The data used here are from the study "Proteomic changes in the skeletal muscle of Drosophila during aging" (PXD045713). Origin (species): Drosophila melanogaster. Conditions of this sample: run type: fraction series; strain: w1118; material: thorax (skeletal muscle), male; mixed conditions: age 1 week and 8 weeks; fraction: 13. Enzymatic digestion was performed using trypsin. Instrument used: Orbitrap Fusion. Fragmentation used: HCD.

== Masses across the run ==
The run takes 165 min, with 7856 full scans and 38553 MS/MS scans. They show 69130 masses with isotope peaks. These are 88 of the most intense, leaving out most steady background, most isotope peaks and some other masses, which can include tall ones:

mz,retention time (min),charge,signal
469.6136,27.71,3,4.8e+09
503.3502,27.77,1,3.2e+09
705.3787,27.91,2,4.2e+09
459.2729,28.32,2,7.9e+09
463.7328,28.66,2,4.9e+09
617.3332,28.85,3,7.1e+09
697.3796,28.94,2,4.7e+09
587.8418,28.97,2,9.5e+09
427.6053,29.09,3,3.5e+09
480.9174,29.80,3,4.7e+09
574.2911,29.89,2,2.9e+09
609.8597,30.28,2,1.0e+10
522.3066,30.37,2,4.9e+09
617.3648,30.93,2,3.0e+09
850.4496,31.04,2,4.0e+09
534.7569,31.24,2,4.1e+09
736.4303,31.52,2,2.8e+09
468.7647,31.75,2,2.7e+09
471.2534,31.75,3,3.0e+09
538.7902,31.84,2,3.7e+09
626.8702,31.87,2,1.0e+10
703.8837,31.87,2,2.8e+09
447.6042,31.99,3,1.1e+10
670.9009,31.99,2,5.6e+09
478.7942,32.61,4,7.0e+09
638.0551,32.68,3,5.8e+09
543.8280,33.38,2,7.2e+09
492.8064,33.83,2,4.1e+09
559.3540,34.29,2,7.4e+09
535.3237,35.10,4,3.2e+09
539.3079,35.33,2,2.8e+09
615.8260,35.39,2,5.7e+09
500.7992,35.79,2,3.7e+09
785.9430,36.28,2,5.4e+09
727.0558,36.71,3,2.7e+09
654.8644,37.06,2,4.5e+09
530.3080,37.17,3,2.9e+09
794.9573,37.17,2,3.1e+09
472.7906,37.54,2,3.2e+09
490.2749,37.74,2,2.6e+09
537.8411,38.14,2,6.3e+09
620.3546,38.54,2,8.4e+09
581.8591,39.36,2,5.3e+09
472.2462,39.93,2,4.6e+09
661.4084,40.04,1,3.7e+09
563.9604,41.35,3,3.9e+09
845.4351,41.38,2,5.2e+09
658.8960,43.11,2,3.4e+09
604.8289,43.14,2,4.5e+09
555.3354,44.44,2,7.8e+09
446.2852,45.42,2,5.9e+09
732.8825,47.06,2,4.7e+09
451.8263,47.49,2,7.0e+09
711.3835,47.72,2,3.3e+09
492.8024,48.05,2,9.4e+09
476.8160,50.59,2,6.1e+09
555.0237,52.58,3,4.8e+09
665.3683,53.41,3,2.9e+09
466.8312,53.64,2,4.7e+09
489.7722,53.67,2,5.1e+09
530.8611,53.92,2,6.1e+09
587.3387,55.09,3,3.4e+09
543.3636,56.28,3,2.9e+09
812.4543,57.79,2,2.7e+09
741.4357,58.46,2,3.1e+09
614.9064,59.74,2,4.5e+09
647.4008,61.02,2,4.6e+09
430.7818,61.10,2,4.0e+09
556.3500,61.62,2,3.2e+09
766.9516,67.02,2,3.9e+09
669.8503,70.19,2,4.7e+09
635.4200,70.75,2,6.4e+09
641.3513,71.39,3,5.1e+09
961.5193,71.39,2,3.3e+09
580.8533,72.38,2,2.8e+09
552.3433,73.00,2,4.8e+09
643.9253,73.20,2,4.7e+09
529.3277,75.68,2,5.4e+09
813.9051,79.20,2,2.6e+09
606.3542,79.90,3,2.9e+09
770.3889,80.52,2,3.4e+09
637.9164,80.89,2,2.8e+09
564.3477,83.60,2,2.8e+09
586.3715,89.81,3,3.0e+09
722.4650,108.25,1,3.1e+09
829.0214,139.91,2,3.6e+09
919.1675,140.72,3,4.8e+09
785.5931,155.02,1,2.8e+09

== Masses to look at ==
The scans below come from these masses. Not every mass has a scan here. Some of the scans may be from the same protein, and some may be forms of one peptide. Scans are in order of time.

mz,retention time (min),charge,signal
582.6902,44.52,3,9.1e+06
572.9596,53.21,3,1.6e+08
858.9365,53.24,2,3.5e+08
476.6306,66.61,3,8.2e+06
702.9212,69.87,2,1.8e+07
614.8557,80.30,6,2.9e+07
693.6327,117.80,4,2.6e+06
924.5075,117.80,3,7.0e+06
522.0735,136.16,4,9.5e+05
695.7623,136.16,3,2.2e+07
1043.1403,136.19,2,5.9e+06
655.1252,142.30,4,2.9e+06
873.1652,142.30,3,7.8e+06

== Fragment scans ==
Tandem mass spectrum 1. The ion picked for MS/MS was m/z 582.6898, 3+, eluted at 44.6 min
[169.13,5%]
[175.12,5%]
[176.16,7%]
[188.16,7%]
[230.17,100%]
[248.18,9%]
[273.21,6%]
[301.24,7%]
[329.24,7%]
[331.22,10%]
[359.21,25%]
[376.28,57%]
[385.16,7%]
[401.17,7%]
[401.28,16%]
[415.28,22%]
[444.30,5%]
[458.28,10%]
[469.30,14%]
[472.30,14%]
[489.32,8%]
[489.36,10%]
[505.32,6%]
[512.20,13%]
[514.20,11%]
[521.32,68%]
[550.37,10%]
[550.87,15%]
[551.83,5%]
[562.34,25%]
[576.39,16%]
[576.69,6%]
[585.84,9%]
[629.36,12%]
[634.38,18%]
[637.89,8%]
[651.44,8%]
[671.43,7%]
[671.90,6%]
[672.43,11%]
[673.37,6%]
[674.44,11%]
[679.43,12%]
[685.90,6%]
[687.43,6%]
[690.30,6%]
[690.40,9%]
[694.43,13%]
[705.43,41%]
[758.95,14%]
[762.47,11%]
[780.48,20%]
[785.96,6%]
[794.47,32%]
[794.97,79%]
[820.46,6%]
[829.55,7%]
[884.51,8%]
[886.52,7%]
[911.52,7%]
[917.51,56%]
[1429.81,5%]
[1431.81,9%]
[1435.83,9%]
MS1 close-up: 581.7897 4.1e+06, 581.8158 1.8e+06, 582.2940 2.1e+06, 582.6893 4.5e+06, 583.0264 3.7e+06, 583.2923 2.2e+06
Labelled peaks:
| m/z | ion |
|---|---|
| 376.28 | y1 |
| 489.36 | y2 |
| 576.39 | y3 |
| 705.43 | y4 |
| 820.46 | y5 |
| 917.51 | y6 |
| 637.89 | y7 2+ |
| 694.43 | y8 2+ |
| 359.21 | b1 |
| 472.30 | b2 |
| 829.55 | b3 |
| 415.28 | b3 2+ |
| 521.32 | b5 2+ |
| 585.84 | b6 2+ |
| 629.36 | b7 2+ |
| 685.90 | b8 2+ |
| 687.43 | y4-H2O |
| 331.22 | a1 |
| 444.30 | a2 |
| 576.69 | parent-H2O 3+ |
| 230.17 | whole tag |
Potential peptides: {"[TMT6plex]-ELK[TMT6plex]PDESIK[TMT6plex]": "99%"}
Protein: Uncharacterized protein CG7065 (CG7065, Q7YZA2)

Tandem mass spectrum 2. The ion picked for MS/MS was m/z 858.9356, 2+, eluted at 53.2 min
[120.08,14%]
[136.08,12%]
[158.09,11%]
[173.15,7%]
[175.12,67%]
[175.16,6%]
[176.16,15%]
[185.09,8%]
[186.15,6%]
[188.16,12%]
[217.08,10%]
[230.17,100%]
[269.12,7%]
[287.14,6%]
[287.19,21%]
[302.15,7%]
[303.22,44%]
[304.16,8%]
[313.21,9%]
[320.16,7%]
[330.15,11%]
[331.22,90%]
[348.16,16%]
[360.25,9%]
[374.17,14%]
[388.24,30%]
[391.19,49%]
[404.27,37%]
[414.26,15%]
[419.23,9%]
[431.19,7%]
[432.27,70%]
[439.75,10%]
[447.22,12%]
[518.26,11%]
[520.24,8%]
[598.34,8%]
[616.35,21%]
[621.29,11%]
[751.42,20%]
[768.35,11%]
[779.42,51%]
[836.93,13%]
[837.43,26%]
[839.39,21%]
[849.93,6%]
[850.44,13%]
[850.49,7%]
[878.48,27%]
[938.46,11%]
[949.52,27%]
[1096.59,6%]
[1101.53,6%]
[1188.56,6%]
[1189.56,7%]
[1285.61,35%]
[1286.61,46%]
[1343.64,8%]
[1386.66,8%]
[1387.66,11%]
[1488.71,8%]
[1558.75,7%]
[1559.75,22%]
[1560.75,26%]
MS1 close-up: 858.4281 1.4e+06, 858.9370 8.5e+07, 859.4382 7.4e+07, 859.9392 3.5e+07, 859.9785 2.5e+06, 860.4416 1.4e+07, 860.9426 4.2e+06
Labelled peaks:
| m/z | ion |
|---|---|
| 175.12 | y1 |
| 304.16 | y2 |
| 391.19 | y3 |
| 520.24 | y4 |
| 621.29 | y5 |
| 768.35 | y6 |
| 839.39 | y7 |
| 938.46 | y8 |
| 1101.53 | y9 |
| 1188.56 | y10 |
| 1285.61 | y11 |
| 1386.66 | y12 |
| 331.22 | b1 |
| 432.27 | b2 |
| 616.35 | b4 |
| 779.42 | b5 |
| 878.48 | b6 |
| 949.52 | b7 |
| 1096.59 | b8 |
| 158.09 | y1-NH3 |
| 287.14 | y2-NH3 |
| 374.17 | y3-NH3 |
| 414.26 | b2-H2O |
| 598.34 | b4-H2O |
| 303.22 | a1 |
| 404.27 | a2 |
| 751.42 | a5 |
| 850.49 | a6 |
| 849.93 | parent-H2O 2+ |
| 185.09 | internal PS |
| 217.08 | internal ES |
| 302.15 | internal AFT-H2O |
| 320.16 | internal AFT |
| 330.15 | internal PSY-H2O |
| 348.16 | internal PSY |
| 419.23 | internal VAFT |
| 447.22 | internal PSYV |
| 518.26 | internal PSYVA |
| 120.08 | imm F |
| 136.08 | imm Y |
| 230.17 | whole tag |
| 1189.56 | y10 13C |
| 1286.61 | y11 13C |
| 1387.66 | y12 13C |
Potential peptides: {"[TMT6plex]-TTPSYVAFTESER": "99%"}
Protein: Heat shock 70 kDa protein cognate 1 (Hsc70-1, P29843)

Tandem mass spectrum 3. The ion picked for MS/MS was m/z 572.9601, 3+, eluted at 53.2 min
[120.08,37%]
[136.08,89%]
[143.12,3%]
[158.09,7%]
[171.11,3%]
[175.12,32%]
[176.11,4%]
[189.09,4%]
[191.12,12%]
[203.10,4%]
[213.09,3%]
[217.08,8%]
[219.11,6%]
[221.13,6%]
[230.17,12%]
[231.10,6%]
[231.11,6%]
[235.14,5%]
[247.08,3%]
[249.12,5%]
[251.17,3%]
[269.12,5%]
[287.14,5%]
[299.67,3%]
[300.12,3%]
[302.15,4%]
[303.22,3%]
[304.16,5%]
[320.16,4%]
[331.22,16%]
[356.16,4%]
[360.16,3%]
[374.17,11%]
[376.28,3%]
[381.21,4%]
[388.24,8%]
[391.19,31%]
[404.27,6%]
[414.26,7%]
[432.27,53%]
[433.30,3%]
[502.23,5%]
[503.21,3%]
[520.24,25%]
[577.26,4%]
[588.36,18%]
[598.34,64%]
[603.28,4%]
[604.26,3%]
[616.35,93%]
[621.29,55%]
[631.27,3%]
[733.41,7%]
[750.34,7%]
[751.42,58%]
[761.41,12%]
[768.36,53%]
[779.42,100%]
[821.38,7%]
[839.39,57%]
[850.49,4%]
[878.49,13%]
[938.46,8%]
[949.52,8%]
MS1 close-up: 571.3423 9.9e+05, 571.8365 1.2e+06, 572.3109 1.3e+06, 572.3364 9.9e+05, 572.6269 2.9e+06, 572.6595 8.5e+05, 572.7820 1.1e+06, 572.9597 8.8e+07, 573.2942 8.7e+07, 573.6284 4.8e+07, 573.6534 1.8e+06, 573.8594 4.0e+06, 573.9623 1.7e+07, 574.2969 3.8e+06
Same neutral mass as scan 2, at another charge and at about the same time. Recurring here: scan 2's y1, y2, y3, y4, y5, y6, y7 and y8.
Labelled peaks:
| m/z | ion |
|---|---|
| 175.12 | y1 |
| 304.16 | y2 |
| 391.19 | y3 |
| 520.24 | y4 |
| 621.29 | y5 |
| 768.36 | y6 |
| 839.39 | y7 |
| 938.46 | y8 |
| 331.22 | b1 |
| 432.27 | b2 |
| 616.35 | b4 |
| 779.42 | b5 |
| 878.49 | b6 |
| 949.52 | b7 |
| 158.09 | y1-NH3 |
| 287.14 | y2-NH3 |
| 374.17 | y3-NH3 |
| 502.23 | y4-H2O |
| 503.21 | y4-NH3 |
| 603.28 | y5-H2O |
| 604.26 | y5-NH3 |
| 750.34 | y6-H2O |
| 821.38 | y7-H2O |
| 414.26 | b2-H2O |
| 598.34 | b4-H2O |
| 761.41 | b5-H2O |
| 303.22 | a1 |
| 404.27 | a2 |
| 588.36 | a4 |
| 751.42 | a5 |
| 850.49 | a6 |
| 143.12 | internal VA-CO |
| 171.11 | internal VA |
| 189.09 | internal ES-CO |
| 191.12 | internal AF-CO |
| 203.10 | internal TE-CO |
| 213.09 | internal TE-H2O |
| 217.08 | internal ES |
| 219.11 | internal AF |
| 221.13 | internal FT-CO |
| 231.10 | internal TE |
| 231.11 | internal FT-H2O |
| 249.12 | internal FT |
| 302.15 | internal AFT-H2O |
| 320.16 | internal AFT |
| 120.08 | imm F |
| 136.08 | imm Y |
| 230.17 | whole tag |
Potential peptides: {"[TMT6plex]-TTPSYVAFTESER": "99%"}
Protein: Heat shock 70 kDa protein cognate 1 (Hsc70-1, P29843)

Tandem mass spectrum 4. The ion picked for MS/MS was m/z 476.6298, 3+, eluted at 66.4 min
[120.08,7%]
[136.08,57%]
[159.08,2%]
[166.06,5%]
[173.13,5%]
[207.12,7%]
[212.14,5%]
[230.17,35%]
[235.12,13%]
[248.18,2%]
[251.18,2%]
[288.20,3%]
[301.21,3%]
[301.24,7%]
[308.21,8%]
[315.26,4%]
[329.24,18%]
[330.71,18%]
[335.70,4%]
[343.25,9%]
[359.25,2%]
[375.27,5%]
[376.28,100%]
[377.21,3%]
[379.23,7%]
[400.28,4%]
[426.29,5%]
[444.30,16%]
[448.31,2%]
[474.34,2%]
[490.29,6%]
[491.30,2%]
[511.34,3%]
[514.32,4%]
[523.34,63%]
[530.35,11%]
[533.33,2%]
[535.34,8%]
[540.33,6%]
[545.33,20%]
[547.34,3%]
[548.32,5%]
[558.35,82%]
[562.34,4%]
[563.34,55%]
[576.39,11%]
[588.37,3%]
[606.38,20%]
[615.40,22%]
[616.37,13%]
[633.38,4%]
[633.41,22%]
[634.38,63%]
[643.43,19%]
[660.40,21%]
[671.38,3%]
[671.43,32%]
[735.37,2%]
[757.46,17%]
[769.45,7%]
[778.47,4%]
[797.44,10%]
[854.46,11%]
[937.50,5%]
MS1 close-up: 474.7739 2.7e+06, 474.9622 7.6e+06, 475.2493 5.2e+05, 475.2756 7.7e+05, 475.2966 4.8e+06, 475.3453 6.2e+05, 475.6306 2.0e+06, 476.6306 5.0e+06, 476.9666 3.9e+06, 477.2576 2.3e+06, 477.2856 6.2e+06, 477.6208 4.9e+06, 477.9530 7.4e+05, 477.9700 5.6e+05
Labelled peaks:
| m/z | ion |
|---|---|
| 376.28 | y1 |
| 523.34 | y2 |
| 660.40 | y3 |
| 330.71 | y3 2+ |
| 757.46 | y4 |
| 379.23 | y4 2+ |
| 343.25 | b1 |
| 444.30 | b2 |
| 558.35 | b3 |
| 671.43 | b4 |
| 359.25 | y1-NH3 |
| 426.29 | b2-H2O |
| 540.33 | b3-H2O |
| 315.26 | a1 |
| 530.35 | a3 |
| 643.43 | a4 |
| 207.12 | internal PH-CO |
| 235.12 | internal PH |
| 120.08 | imm F |
| 230.17 | whole tag |
Potential peptides: {"[TMT6plex]-LTNIPHFK[TMT6plex]": "99%"}
Protein: Zinc finger protein ZPR1 (Zpr1, Q9W379)

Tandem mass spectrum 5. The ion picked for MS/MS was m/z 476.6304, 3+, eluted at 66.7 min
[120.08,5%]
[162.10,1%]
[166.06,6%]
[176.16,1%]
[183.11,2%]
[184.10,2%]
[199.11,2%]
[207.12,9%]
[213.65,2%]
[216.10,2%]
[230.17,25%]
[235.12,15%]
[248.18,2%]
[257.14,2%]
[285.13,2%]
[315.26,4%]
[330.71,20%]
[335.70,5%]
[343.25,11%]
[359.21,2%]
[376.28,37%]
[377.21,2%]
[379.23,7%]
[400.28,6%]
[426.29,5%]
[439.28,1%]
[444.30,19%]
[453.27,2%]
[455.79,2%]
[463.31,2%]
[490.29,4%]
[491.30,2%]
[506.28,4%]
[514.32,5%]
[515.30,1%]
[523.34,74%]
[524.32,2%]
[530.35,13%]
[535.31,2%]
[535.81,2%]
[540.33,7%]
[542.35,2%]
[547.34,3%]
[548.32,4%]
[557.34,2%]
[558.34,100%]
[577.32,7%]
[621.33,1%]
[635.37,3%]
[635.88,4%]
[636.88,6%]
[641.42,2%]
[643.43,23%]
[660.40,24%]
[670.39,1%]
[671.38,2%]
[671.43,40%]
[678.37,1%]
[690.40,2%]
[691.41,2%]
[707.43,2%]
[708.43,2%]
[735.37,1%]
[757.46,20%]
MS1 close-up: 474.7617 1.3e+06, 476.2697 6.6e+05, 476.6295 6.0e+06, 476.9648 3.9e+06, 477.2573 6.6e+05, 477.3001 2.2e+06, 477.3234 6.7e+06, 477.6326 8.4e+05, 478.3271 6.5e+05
The same precursor as scan 4 and at about the same time. Shared peaks include scan 4's b3, b4, y1, y2, y3, y3 2+, y4 and y4 2+.
Labelled peaks:
| m/z | ion |
|---|---|
| 376.28 | y1 |
| 523.34 | y2 |
| 660.40 | y3 |
| 330.71 | y3 2+ |
| 757.46 | y4 |
| 379.23 | y4 2+ |
| 343.25 | b1 |
| 444.30 | b2 |
| 558.34 | b3 |
| 671.43 | b4 |
| 453.27 | b6 2+ |
| 426.29 | b2-H2O |
| 540.33 | b3-H2O |
| 315.26 | a1 |
| 530.35 | a3 |
| 643.43 | a4 |
| 207.12 | internal PH-CO |
| 216.10 | internal TN |
| 235.12 | internal PH |
| 257.14 | internal HF-CO |
| 285.13 | internal HF |
| 120.08 | imm F |
| 230.17 | whole tag |
Potential peptides: {"[TMT6plex]-LTNIPHFK[TMT6plex]": "99%"}
Protein: Zinc finger protein ZPR1 (Zpr1, Q9W379)

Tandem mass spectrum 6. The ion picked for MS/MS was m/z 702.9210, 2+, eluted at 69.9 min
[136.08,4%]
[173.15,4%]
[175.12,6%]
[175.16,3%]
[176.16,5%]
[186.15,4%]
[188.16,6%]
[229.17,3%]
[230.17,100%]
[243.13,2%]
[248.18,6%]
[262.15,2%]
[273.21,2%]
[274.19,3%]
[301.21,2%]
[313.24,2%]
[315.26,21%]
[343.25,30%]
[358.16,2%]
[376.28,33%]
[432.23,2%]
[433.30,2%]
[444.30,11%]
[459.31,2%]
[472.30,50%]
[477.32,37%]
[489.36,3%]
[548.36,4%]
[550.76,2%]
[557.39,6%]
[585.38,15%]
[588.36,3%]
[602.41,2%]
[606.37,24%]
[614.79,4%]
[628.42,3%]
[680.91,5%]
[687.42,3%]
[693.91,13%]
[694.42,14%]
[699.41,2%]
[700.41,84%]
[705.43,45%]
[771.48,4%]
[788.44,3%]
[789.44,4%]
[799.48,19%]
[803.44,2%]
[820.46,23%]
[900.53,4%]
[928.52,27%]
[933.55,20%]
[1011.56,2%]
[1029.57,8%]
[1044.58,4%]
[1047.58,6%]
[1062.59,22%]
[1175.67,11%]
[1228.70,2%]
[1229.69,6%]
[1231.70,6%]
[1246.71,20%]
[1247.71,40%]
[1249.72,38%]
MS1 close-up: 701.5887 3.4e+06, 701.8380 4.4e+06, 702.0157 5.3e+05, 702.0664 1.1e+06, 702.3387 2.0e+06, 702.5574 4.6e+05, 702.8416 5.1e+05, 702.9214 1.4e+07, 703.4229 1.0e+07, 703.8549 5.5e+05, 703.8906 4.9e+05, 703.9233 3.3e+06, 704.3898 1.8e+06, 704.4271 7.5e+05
Labelled peaks:
| m/z | ion |
|---|---|
| 376.28 | y1 |
| 477.32 | y2 |
| 606.37 | y3 |
| 705.43 | y4 |
| 820.46 | y5 |
| 933.55 | y6 |
| 1062.59 | y7 |
| 343.25 | b1 |
| 472.30 | b2 |
| 585.38 | b3 |
| 700.41 | b4 |
| 799.48 | b5 |
| 928.52 | b6 |
| 1029.57 | b7 |
| 459.31 | y2-H2O |
| 588.36 | y3-H2O |
| 687.42 | y4-H2O |
| 803.44 | y5-NH3 |
| 1044.58 | y7-H2O |
| 1011.56 | b7-H2O |
| 315.26 | a1 |
| 444.30 | a2 |
| 557.39 | a3 |
| 771.48 | a5 |
| 900.53 | a6 |
| 693.91 | parent-H2O 2+ |
| 694.42 | parent-NH3 2+ |
| 243.13 | internal EL |
| 358.16 | internal ELD |
| 230.17 | whole tag |
Potential peptides: {"[TMT6plex]-LELDVETK[TMT6plex]": "99%"}
Protein: GH11066p (Dmel\CG10560, Q9VBS3)

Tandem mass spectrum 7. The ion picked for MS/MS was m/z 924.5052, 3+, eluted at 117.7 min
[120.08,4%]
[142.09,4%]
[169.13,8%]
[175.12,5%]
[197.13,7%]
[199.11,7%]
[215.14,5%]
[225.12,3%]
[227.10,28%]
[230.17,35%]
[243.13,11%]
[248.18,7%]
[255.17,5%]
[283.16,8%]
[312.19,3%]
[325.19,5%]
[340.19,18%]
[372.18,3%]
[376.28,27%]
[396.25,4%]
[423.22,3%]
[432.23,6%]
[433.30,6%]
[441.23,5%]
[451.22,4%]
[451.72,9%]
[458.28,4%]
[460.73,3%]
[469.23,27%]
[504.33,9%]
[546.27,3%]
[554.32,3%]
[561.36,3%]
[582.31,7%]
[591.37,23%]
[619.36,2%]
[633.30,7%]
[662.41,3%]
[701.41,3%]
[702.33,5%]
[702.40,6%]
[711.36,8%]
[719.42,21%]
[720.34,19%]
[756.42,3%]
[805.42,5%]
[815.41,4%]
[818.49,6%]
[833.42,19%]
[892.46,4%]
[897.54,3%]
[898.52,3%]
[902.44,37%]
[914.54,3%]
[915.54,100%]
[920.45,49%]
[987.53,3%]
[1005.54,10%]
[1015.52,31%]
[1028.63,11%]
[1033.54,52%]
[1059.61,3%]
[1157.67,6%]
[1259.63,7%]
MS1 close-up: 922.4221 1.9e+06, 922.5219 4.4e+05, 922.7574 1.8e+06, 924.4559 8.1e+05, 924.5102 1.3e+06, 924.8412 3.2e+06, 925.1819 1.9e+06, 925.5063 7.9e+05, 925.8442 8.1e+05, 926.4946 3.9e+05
Labelled peaks:
| m/z | ion |
|---|---|
| 376.28 | y1 |
| 504.33 | y2 |
| 591.37 | y3 |
| 719.42 | y4 |
| 818.49 | y5 |
| 915.54 | y6 |
| 458.28 | y6 2+ |
| 1028.63 | y7 |
| 1157.67 | y8 |
| 432.23 | b2 |
| 546.27 | b3 |
| 633.30 | b4 |
| 720.34 | b5 |
| 833.42 | b6 |
| 920.45 | b7 |
| 1033.54 | b8 |
| 1259.63 | b10 |
| 701.41 | y4-H2O |
| 702.40 | y4-NH3 |
| 897.54 | y6-H2O |
| 898.52 | y6-NH3 |
| 702.33 | b5-H2O |
| 815.41 | b6-H2O |
| 902.44 | b7-H2O |
| 1015.52 | b8-H2O |
| 805.42 | a6 |
| 892.46 | a7 |
| 1005.54 | a8 |
| 169.13 | internal PV-CO |
| 197.13 | internal PV |
| 199.11 | internal PE-CO |
| 215.14 | internal EI-CO |
| 225.12 | internal EI-H2O |
| 227.10 | internal PE |
| 243.13 | internal EI |
| 325.19 | internal PVQ |
| 340.19 | internal IPE |
| 372.18 | internal EIE |
| 469.23 | internal PEIE |
| 582.31 | internal PEIEL |
| 711.36 | internal PEIELE |
| 230.17 | whole tag |
Potential peptides: {"[TMT6plex]-SDNSSISIPEIELEIPVQSQK[TMT6plex]": "99%"}
Protein: Zinc finger protein ZPR1 (Zpr1, Q9W379)

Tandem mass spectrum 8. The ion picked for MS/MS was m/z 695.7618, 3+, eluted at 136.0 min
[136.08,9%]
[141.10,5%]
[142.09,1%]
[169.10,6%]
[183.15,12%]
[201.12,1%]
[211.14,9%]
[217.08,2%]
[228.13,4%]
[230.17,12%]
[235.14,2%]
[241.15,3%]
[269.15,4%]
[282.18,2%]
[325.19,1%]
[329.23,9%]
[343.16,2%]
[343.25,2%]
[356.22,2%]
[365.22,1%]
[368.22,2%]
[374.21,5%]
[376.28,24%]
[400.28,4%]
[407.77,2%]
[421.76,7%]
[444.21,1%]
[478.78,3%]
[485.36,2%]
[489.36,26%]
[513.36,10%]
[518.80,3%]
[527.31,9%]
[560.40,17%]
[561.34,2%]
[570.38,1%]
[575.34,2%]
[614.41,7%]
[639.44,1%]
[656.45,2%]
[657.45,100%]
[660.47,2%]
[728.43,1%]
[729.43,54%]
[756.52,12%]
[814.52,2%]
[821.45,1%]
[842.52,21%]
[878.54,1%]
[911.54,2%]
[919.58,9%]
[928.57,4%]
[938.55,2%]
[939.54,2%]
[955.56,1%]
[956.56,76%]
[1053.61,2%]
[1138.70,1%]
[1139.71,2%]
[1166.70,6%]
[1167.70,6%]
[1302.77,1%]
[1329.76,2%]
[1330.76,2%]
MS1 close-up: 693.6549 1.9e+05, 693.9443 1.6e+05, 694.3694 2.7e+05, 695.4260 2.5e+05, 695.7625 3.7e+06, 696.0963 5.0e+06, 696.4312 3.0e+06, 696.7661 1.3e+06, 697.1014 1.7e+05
Labelled peaks:
| m/z | ion |
|---|---|
| 376.28 | y1 |
| 489.36 | y2 |
| 560.40 | y3 |
| 657.45 | y4 |
| 329.23 | y4 2+ |
| 756.52 | y5 |
| 919.58 | y6 |
| 343.25 | b1 |
| 400.28 | b2 |
| 513.36 | b3 |
| 614.41 | b4 |
| 729.43 | b5 |
| 842.52 | b6 |
| 956.56 | b7 |
| 1053.61 | b8 |
| 1166.70 | b9 |
| 1329.76 | b10 |
| 639.44 | y4-H2O |
| 938.55 | b7-H2O |
| 939.54 | b7-NH3 |
| 485.36 | a3 |
| 814.52 | a6 |
| 928.57 | a7 |
| 1138.70 | a9 |
| 141.10 | internal PA-CO |
| 169.10 | internal PA |
| 183.15 | internal PL-CO |
| 211.14 | internal PL |
| 217.08 | internal TD |
| 228.13 | internal IN |
| 282.18 | internal PAL |
| 325.19 | internal INP |
| 343.16 | internal DIN |
| 374.21 | internal PLY |
| 444.21 | internal TDIN |
| 136.08 | imm Y |
| 230.17 | whole tag |
| 1139.71 | a9 13C |
| 1167.70 | b9 13C |
| 1330.76 | b10 13C |
Potential peptides: {"[TMT6plex]-LGITDINPLYVPALK[TMT6plex]": "99%"}
Protein: Cysteine protease (Atg4a, Q9VPW2)

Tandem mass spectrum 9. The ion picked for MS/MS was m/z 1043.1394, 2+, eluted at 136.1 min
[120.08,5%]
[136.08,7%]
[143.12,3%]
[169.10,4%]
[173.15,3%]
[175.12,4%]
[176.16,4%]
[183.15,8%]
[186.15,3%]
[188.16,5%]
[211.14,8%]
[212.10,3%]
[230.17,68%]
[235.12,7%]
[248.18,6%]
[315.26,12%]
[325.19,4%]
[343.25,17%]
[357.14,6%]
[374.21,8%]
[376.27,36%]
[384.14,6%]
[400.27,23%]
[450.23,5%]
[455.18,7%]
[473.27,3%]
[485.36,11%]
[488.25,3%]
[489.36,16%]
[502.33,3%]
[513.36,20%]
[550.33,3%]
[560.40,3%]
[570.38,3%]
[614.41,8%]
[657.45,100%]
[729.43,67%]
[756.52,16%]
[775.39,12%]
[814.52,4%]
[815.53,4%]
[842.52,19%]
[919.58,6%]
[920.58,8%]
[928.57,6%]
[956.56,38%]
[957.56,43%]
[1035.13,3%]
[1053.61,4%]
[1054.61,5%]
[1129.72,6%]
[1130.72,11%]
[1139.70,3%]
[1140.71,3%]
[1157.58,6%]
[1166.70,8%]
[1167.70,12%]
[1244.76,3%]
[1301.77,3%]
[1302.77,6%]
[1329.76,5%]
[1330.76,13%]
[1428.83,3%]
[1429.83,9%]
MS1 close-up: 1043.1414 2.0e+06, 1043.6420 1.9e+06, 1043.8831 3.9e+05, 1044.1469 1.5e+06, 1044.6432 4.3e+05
Same neutral mass as scan 8, in a different charge state and at about the same time. Shared peaks include that scan's b9, b10, y1, y2, y3, y4, y5 and y6.
Labelled peaks:
| m/z | ion |
|---|---|
| 376.27 | y1 |
| 489.36 | y2 |
| 560.40 | y3 |
| 657.45 | y4 |
| 756.52 | y5 |
| 919.58 | y6 |
| 1129.72 | y8 |
| 343.25 | b1 |
| 400.27 | b2 |
| 513.36 | b3 |
| 614.41 | b4 |
| 729.43 | b5 |
| 842.52 | b6 |
| 956.56 | b7 |
| 1053.61 | b8 |
| 1166.70 | b9 |
| 1329.76 | b10 |
| 1428.83 | b11 |
| 315.26 | a1 |
| 485.36 | a3 |
| 814.52 | a6 |
| 928.57 | a7 |
| 1301.77 | a10 |
| 169.10 | internal PA |
| 183.15 | internal PL-CO |
| 211.14 | internal PL |
| 212.10 | internal NP |
| 325.19 | internal INP |
| 374.21 | internal PLY |
| 473.27 | internal PLYV |
| 488.25 | internal NPLY |
| 136.08 | imm Y |
| 230.17 | whole tag |
| 957.56 | b7 13C |
| 1054.61 | b8 13C |
Potential peptides: {"[TMT6plex]-LGITDINPLYVPALK[TMT6plex]": "99%"}
Protein: Cysteine protease (Atg4a, Q9VPW2)

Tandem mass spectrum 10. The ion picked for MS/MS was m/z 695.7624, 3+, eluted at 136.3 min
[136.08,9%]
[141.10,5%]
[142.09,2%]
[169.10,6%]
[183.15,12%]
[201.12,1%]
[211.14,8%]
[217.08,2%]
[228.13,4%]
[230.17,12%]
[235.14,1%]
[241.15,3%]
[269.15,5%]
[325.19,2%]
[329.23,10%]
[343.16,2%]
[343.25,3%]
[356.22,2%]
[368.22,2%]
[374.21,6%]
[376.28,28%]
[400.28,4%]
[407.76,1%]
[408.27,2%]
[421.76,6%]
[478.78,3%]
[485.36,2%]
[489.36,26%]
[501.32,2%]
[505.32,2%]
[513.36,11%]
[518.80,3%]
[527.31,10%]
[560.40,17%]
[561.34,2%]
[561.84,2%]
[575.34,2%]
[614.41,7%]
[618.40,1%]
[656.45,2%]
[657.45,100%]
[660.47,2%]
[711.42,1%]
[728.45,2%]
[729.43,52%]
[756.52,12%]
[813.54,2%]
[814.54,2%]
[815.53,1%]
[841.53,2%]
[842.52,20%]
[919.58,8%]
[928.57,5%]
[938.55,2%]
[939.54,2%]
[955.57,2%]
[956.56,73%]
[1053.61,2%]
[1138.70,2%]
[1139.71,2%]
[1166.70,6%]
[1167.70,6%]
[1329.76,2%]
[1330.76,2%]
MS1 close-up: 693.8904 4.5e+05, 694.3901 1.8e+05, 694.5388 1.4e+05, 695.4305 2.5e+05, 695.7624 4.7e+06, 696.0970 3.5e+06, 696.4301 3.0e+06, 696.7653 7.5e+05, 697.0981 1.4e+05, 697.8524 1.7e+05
The same neutral mass as scan 9, at another charge and at about the same time. Shared peaks include that scan's b9, b10, y1, y2, y3, y4, y5 and y6.
Labelled peaks:
| m/z | ion |
|---|---|
| 376.28 | y1 |
| 489.36 | y2 |
| 560.40 | y3 |
| 657.45 | y4 |
| 329.23 | y4 2+ |
| 756.52 | y5 |
| 919.58 | y6 |
| 343.25 | b1 |
| 400.28 | b2 |
| 513.36 | b3 |
| 614.41 | b4 |
| 729.43 | b5 |
| 842.52 | b6 |
| 956.56 | b7 |
| 1053.61 | b8 |
| 1166.70 | b9 |
| 1329.76 | b10 |
| 711.42 | b5-H2O |
| 938.55 | b7-H2O |
| 939.54 | b7-NH3 |
| 485.36 | a3 |
| 928.57 | a7 |
| 1138.70 | a9 |
| 141.10 | internal PA-CO |
| 169.10 | internal PA |
| 183.15 | internal PL-CO |
| 211.14 | internal PL |
| 217.08 | internal TD |
| 228.13 | internal IN |
| 325.19 | internal INP |
| 343.16 | internal DIN |
| 374.21 | internal PLY |
| 136.08 | imm Y |
| 230.17 | whole tag |
| 1139.71 | a9 13C |
| 1167.70 | b9 13C |
| 1330.76 | b10 13C |
Potential peptides: {"[TMT6plex]-LGITDINPLYVPALK[TMT6plex]": "99%"}
Protein: Cysteine protease (Atg4a, Q9VPW2)

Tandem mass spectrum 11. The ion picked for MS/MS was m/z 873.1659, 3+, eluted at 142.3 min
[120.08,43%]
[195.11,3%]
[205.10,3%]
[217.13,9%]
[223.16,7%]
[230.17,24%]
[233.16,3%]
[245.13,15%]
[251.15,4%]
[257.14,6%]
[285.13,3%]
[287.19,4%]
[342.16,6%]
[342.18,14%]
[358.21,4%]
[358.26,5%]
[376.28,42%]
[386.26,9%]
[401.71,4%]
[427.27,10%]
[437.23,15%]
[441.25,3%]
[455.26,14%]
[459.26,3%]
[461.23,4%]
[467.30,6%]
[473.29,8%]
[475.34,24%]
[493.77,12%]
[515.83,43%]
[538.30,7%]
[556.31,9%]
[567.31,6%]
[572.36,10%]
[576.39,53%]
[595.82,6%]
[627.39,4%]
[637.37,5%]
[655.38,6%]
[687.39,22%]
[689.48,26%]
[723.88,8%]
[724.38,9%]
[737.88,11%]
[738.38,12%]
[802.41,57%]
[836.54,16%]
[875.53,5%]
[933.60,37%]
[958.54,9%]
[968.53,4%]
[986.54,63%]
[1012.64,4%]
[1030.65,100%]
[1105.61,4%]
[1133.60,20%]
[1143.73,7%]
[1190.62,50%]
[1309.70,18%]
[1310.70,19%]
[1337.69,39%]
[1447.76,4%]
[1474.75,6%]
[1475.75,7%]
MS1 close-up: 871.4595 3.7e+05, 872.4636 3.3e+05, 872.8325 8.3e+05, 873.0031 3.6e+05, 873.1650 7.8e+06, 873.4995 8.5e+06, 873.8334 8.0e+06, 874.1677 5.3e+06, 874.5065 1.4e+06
Labelled peaks:
| m/z | ion |
|---|---|
| 376.28 | y1 |
| 475.34 | y2 |
| 576.39 | y3 |
| 689.48 | y4 |
| 836.54 | y5 |
| 933.60 | y6 |
| 467.30 | y6 2+ |
| 1030.65 | y7 |
| 515.83 | y7 2+ |
| 1143.73 | y8 |
| 287.19 | b1 |
| 386.26 | b2 |
| 473.29 | b3 |
| 572.36 | b4 |
| 687.39 | b5 |
| 802.41 | b6 |
| 986.54 | b8 |
| 1133.60 | b9 |
| 1190.62 | b10 |
| 1337.69 | b11 |
| 1474.75 | b12 |
| 737.88 | b12 2+ |
| 1012.64 | y7-H2O |
| 968.53 | b8-H2O |
| 358.26 | a2 |
| 958.54 | a8 |
| 1105.61 | a9 |
| 1309.70 | a11 |
| 195.11 | internal PP |
| 205.10 | internal FG |
| 217.13 | internal PF-CO |
| 223.16 | internal HL-CO |
| 245.13 | internal PF |
| 251.15 | internal HL |
| 257.14 | internal FH-CO |
| 285.13 | internal FH |
| 342.16 | internal GFH |
| 342.18 | internal PPF |
| 358.21 | internal PFI |
| 455.26 | internal LPPF |
| 459.26 | internal PFIT |
| 556.31 | internal PPFIT |
| 655.38 | internal PPFITV |
| 120.08 | imm F |
| 230.17 | whole tag |
| 738.38 | b12 2+ 13C |
| 1310.70 | a11 13C |
| 1475.75 | b12 13C |
Potential peptides: {"[TMT6plex]-GVSVDDALFGFHLPPFITVK[TMT6plex]": "99%"}
Protein: Adenosine 5'-monophosphoramidase HINT3 (BP1006, Q6IIA4)

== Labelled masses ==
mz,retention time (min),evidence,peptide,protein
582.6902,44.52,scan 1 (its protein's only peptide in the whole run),[TMT6plex]-ELK[TMT6plex]PDESIK[TMT6plex],CG7065 (rests on one peptide)
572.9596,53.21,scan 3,[TMT6plex]-TTPSYVAFTESER,Hsc70-1
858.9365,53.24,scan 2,[TMT6plex]-TTPSYVAFTESER,Hsc70-1
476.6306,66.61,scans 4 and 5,[TMT6plex]-LTNIPHFK[TMT6plex],Zpr1
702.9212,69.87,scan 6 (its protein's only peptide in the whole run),[TMT6plex]-LELDVETK[TMT6plex],GH11066p (Q9VBS3) (rests on one peptide)
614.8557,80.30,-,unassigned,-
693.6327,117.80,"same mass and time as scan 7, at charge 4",[TMT6plex]-SDNSSISIPEIELEIPVQSQK[TMT6plex],Zpr1
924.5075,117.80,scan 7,[TMT6plex]-SDNSSISIPEIELEIPVQSQK[TMT6plex],Zpr1
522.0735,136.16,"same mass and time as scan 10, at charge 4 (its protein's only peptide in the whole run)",[TMT6plex]-LGITDINPLYVPALK[TMT6plex],Atg4a (rests on one peptide)
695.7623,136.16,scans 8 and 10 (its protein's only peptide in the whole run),[TMT6plex]-LGITDINPLYVPALK[TMT6plex],Atg4a (rests on one peptide)
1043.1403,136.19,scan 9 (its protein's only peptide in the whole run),[TMT6plex]-LGITDINPLYVPALK[TMT6plex],Atg4a (rests on one peptide)
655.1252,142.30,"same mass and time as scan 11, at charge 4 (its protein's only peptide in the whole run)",[TMT6plex]-GVSVDDALFGFHLPPFITVK[TMT6plex],Adenosine 5'-monophosphoramidase HINT3 (Q6IIA4) (rests on one peptide)
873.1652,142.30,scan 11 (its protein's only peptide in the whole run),[TMT6plex]-GVSVDDALFGFHLPPFITVK[TMT6plex],Adenosine 5'-monophosphoramidase HINT3 (Q6IIA4) (rests on one peptide)

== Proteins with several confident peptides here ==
- Scans 4, 5 and 7: 2 peptides of Zinc finger protein ZPR1 (Zpr1, Q9W379). These scans cover residues 112-132 and 274-281 of its 457 residues.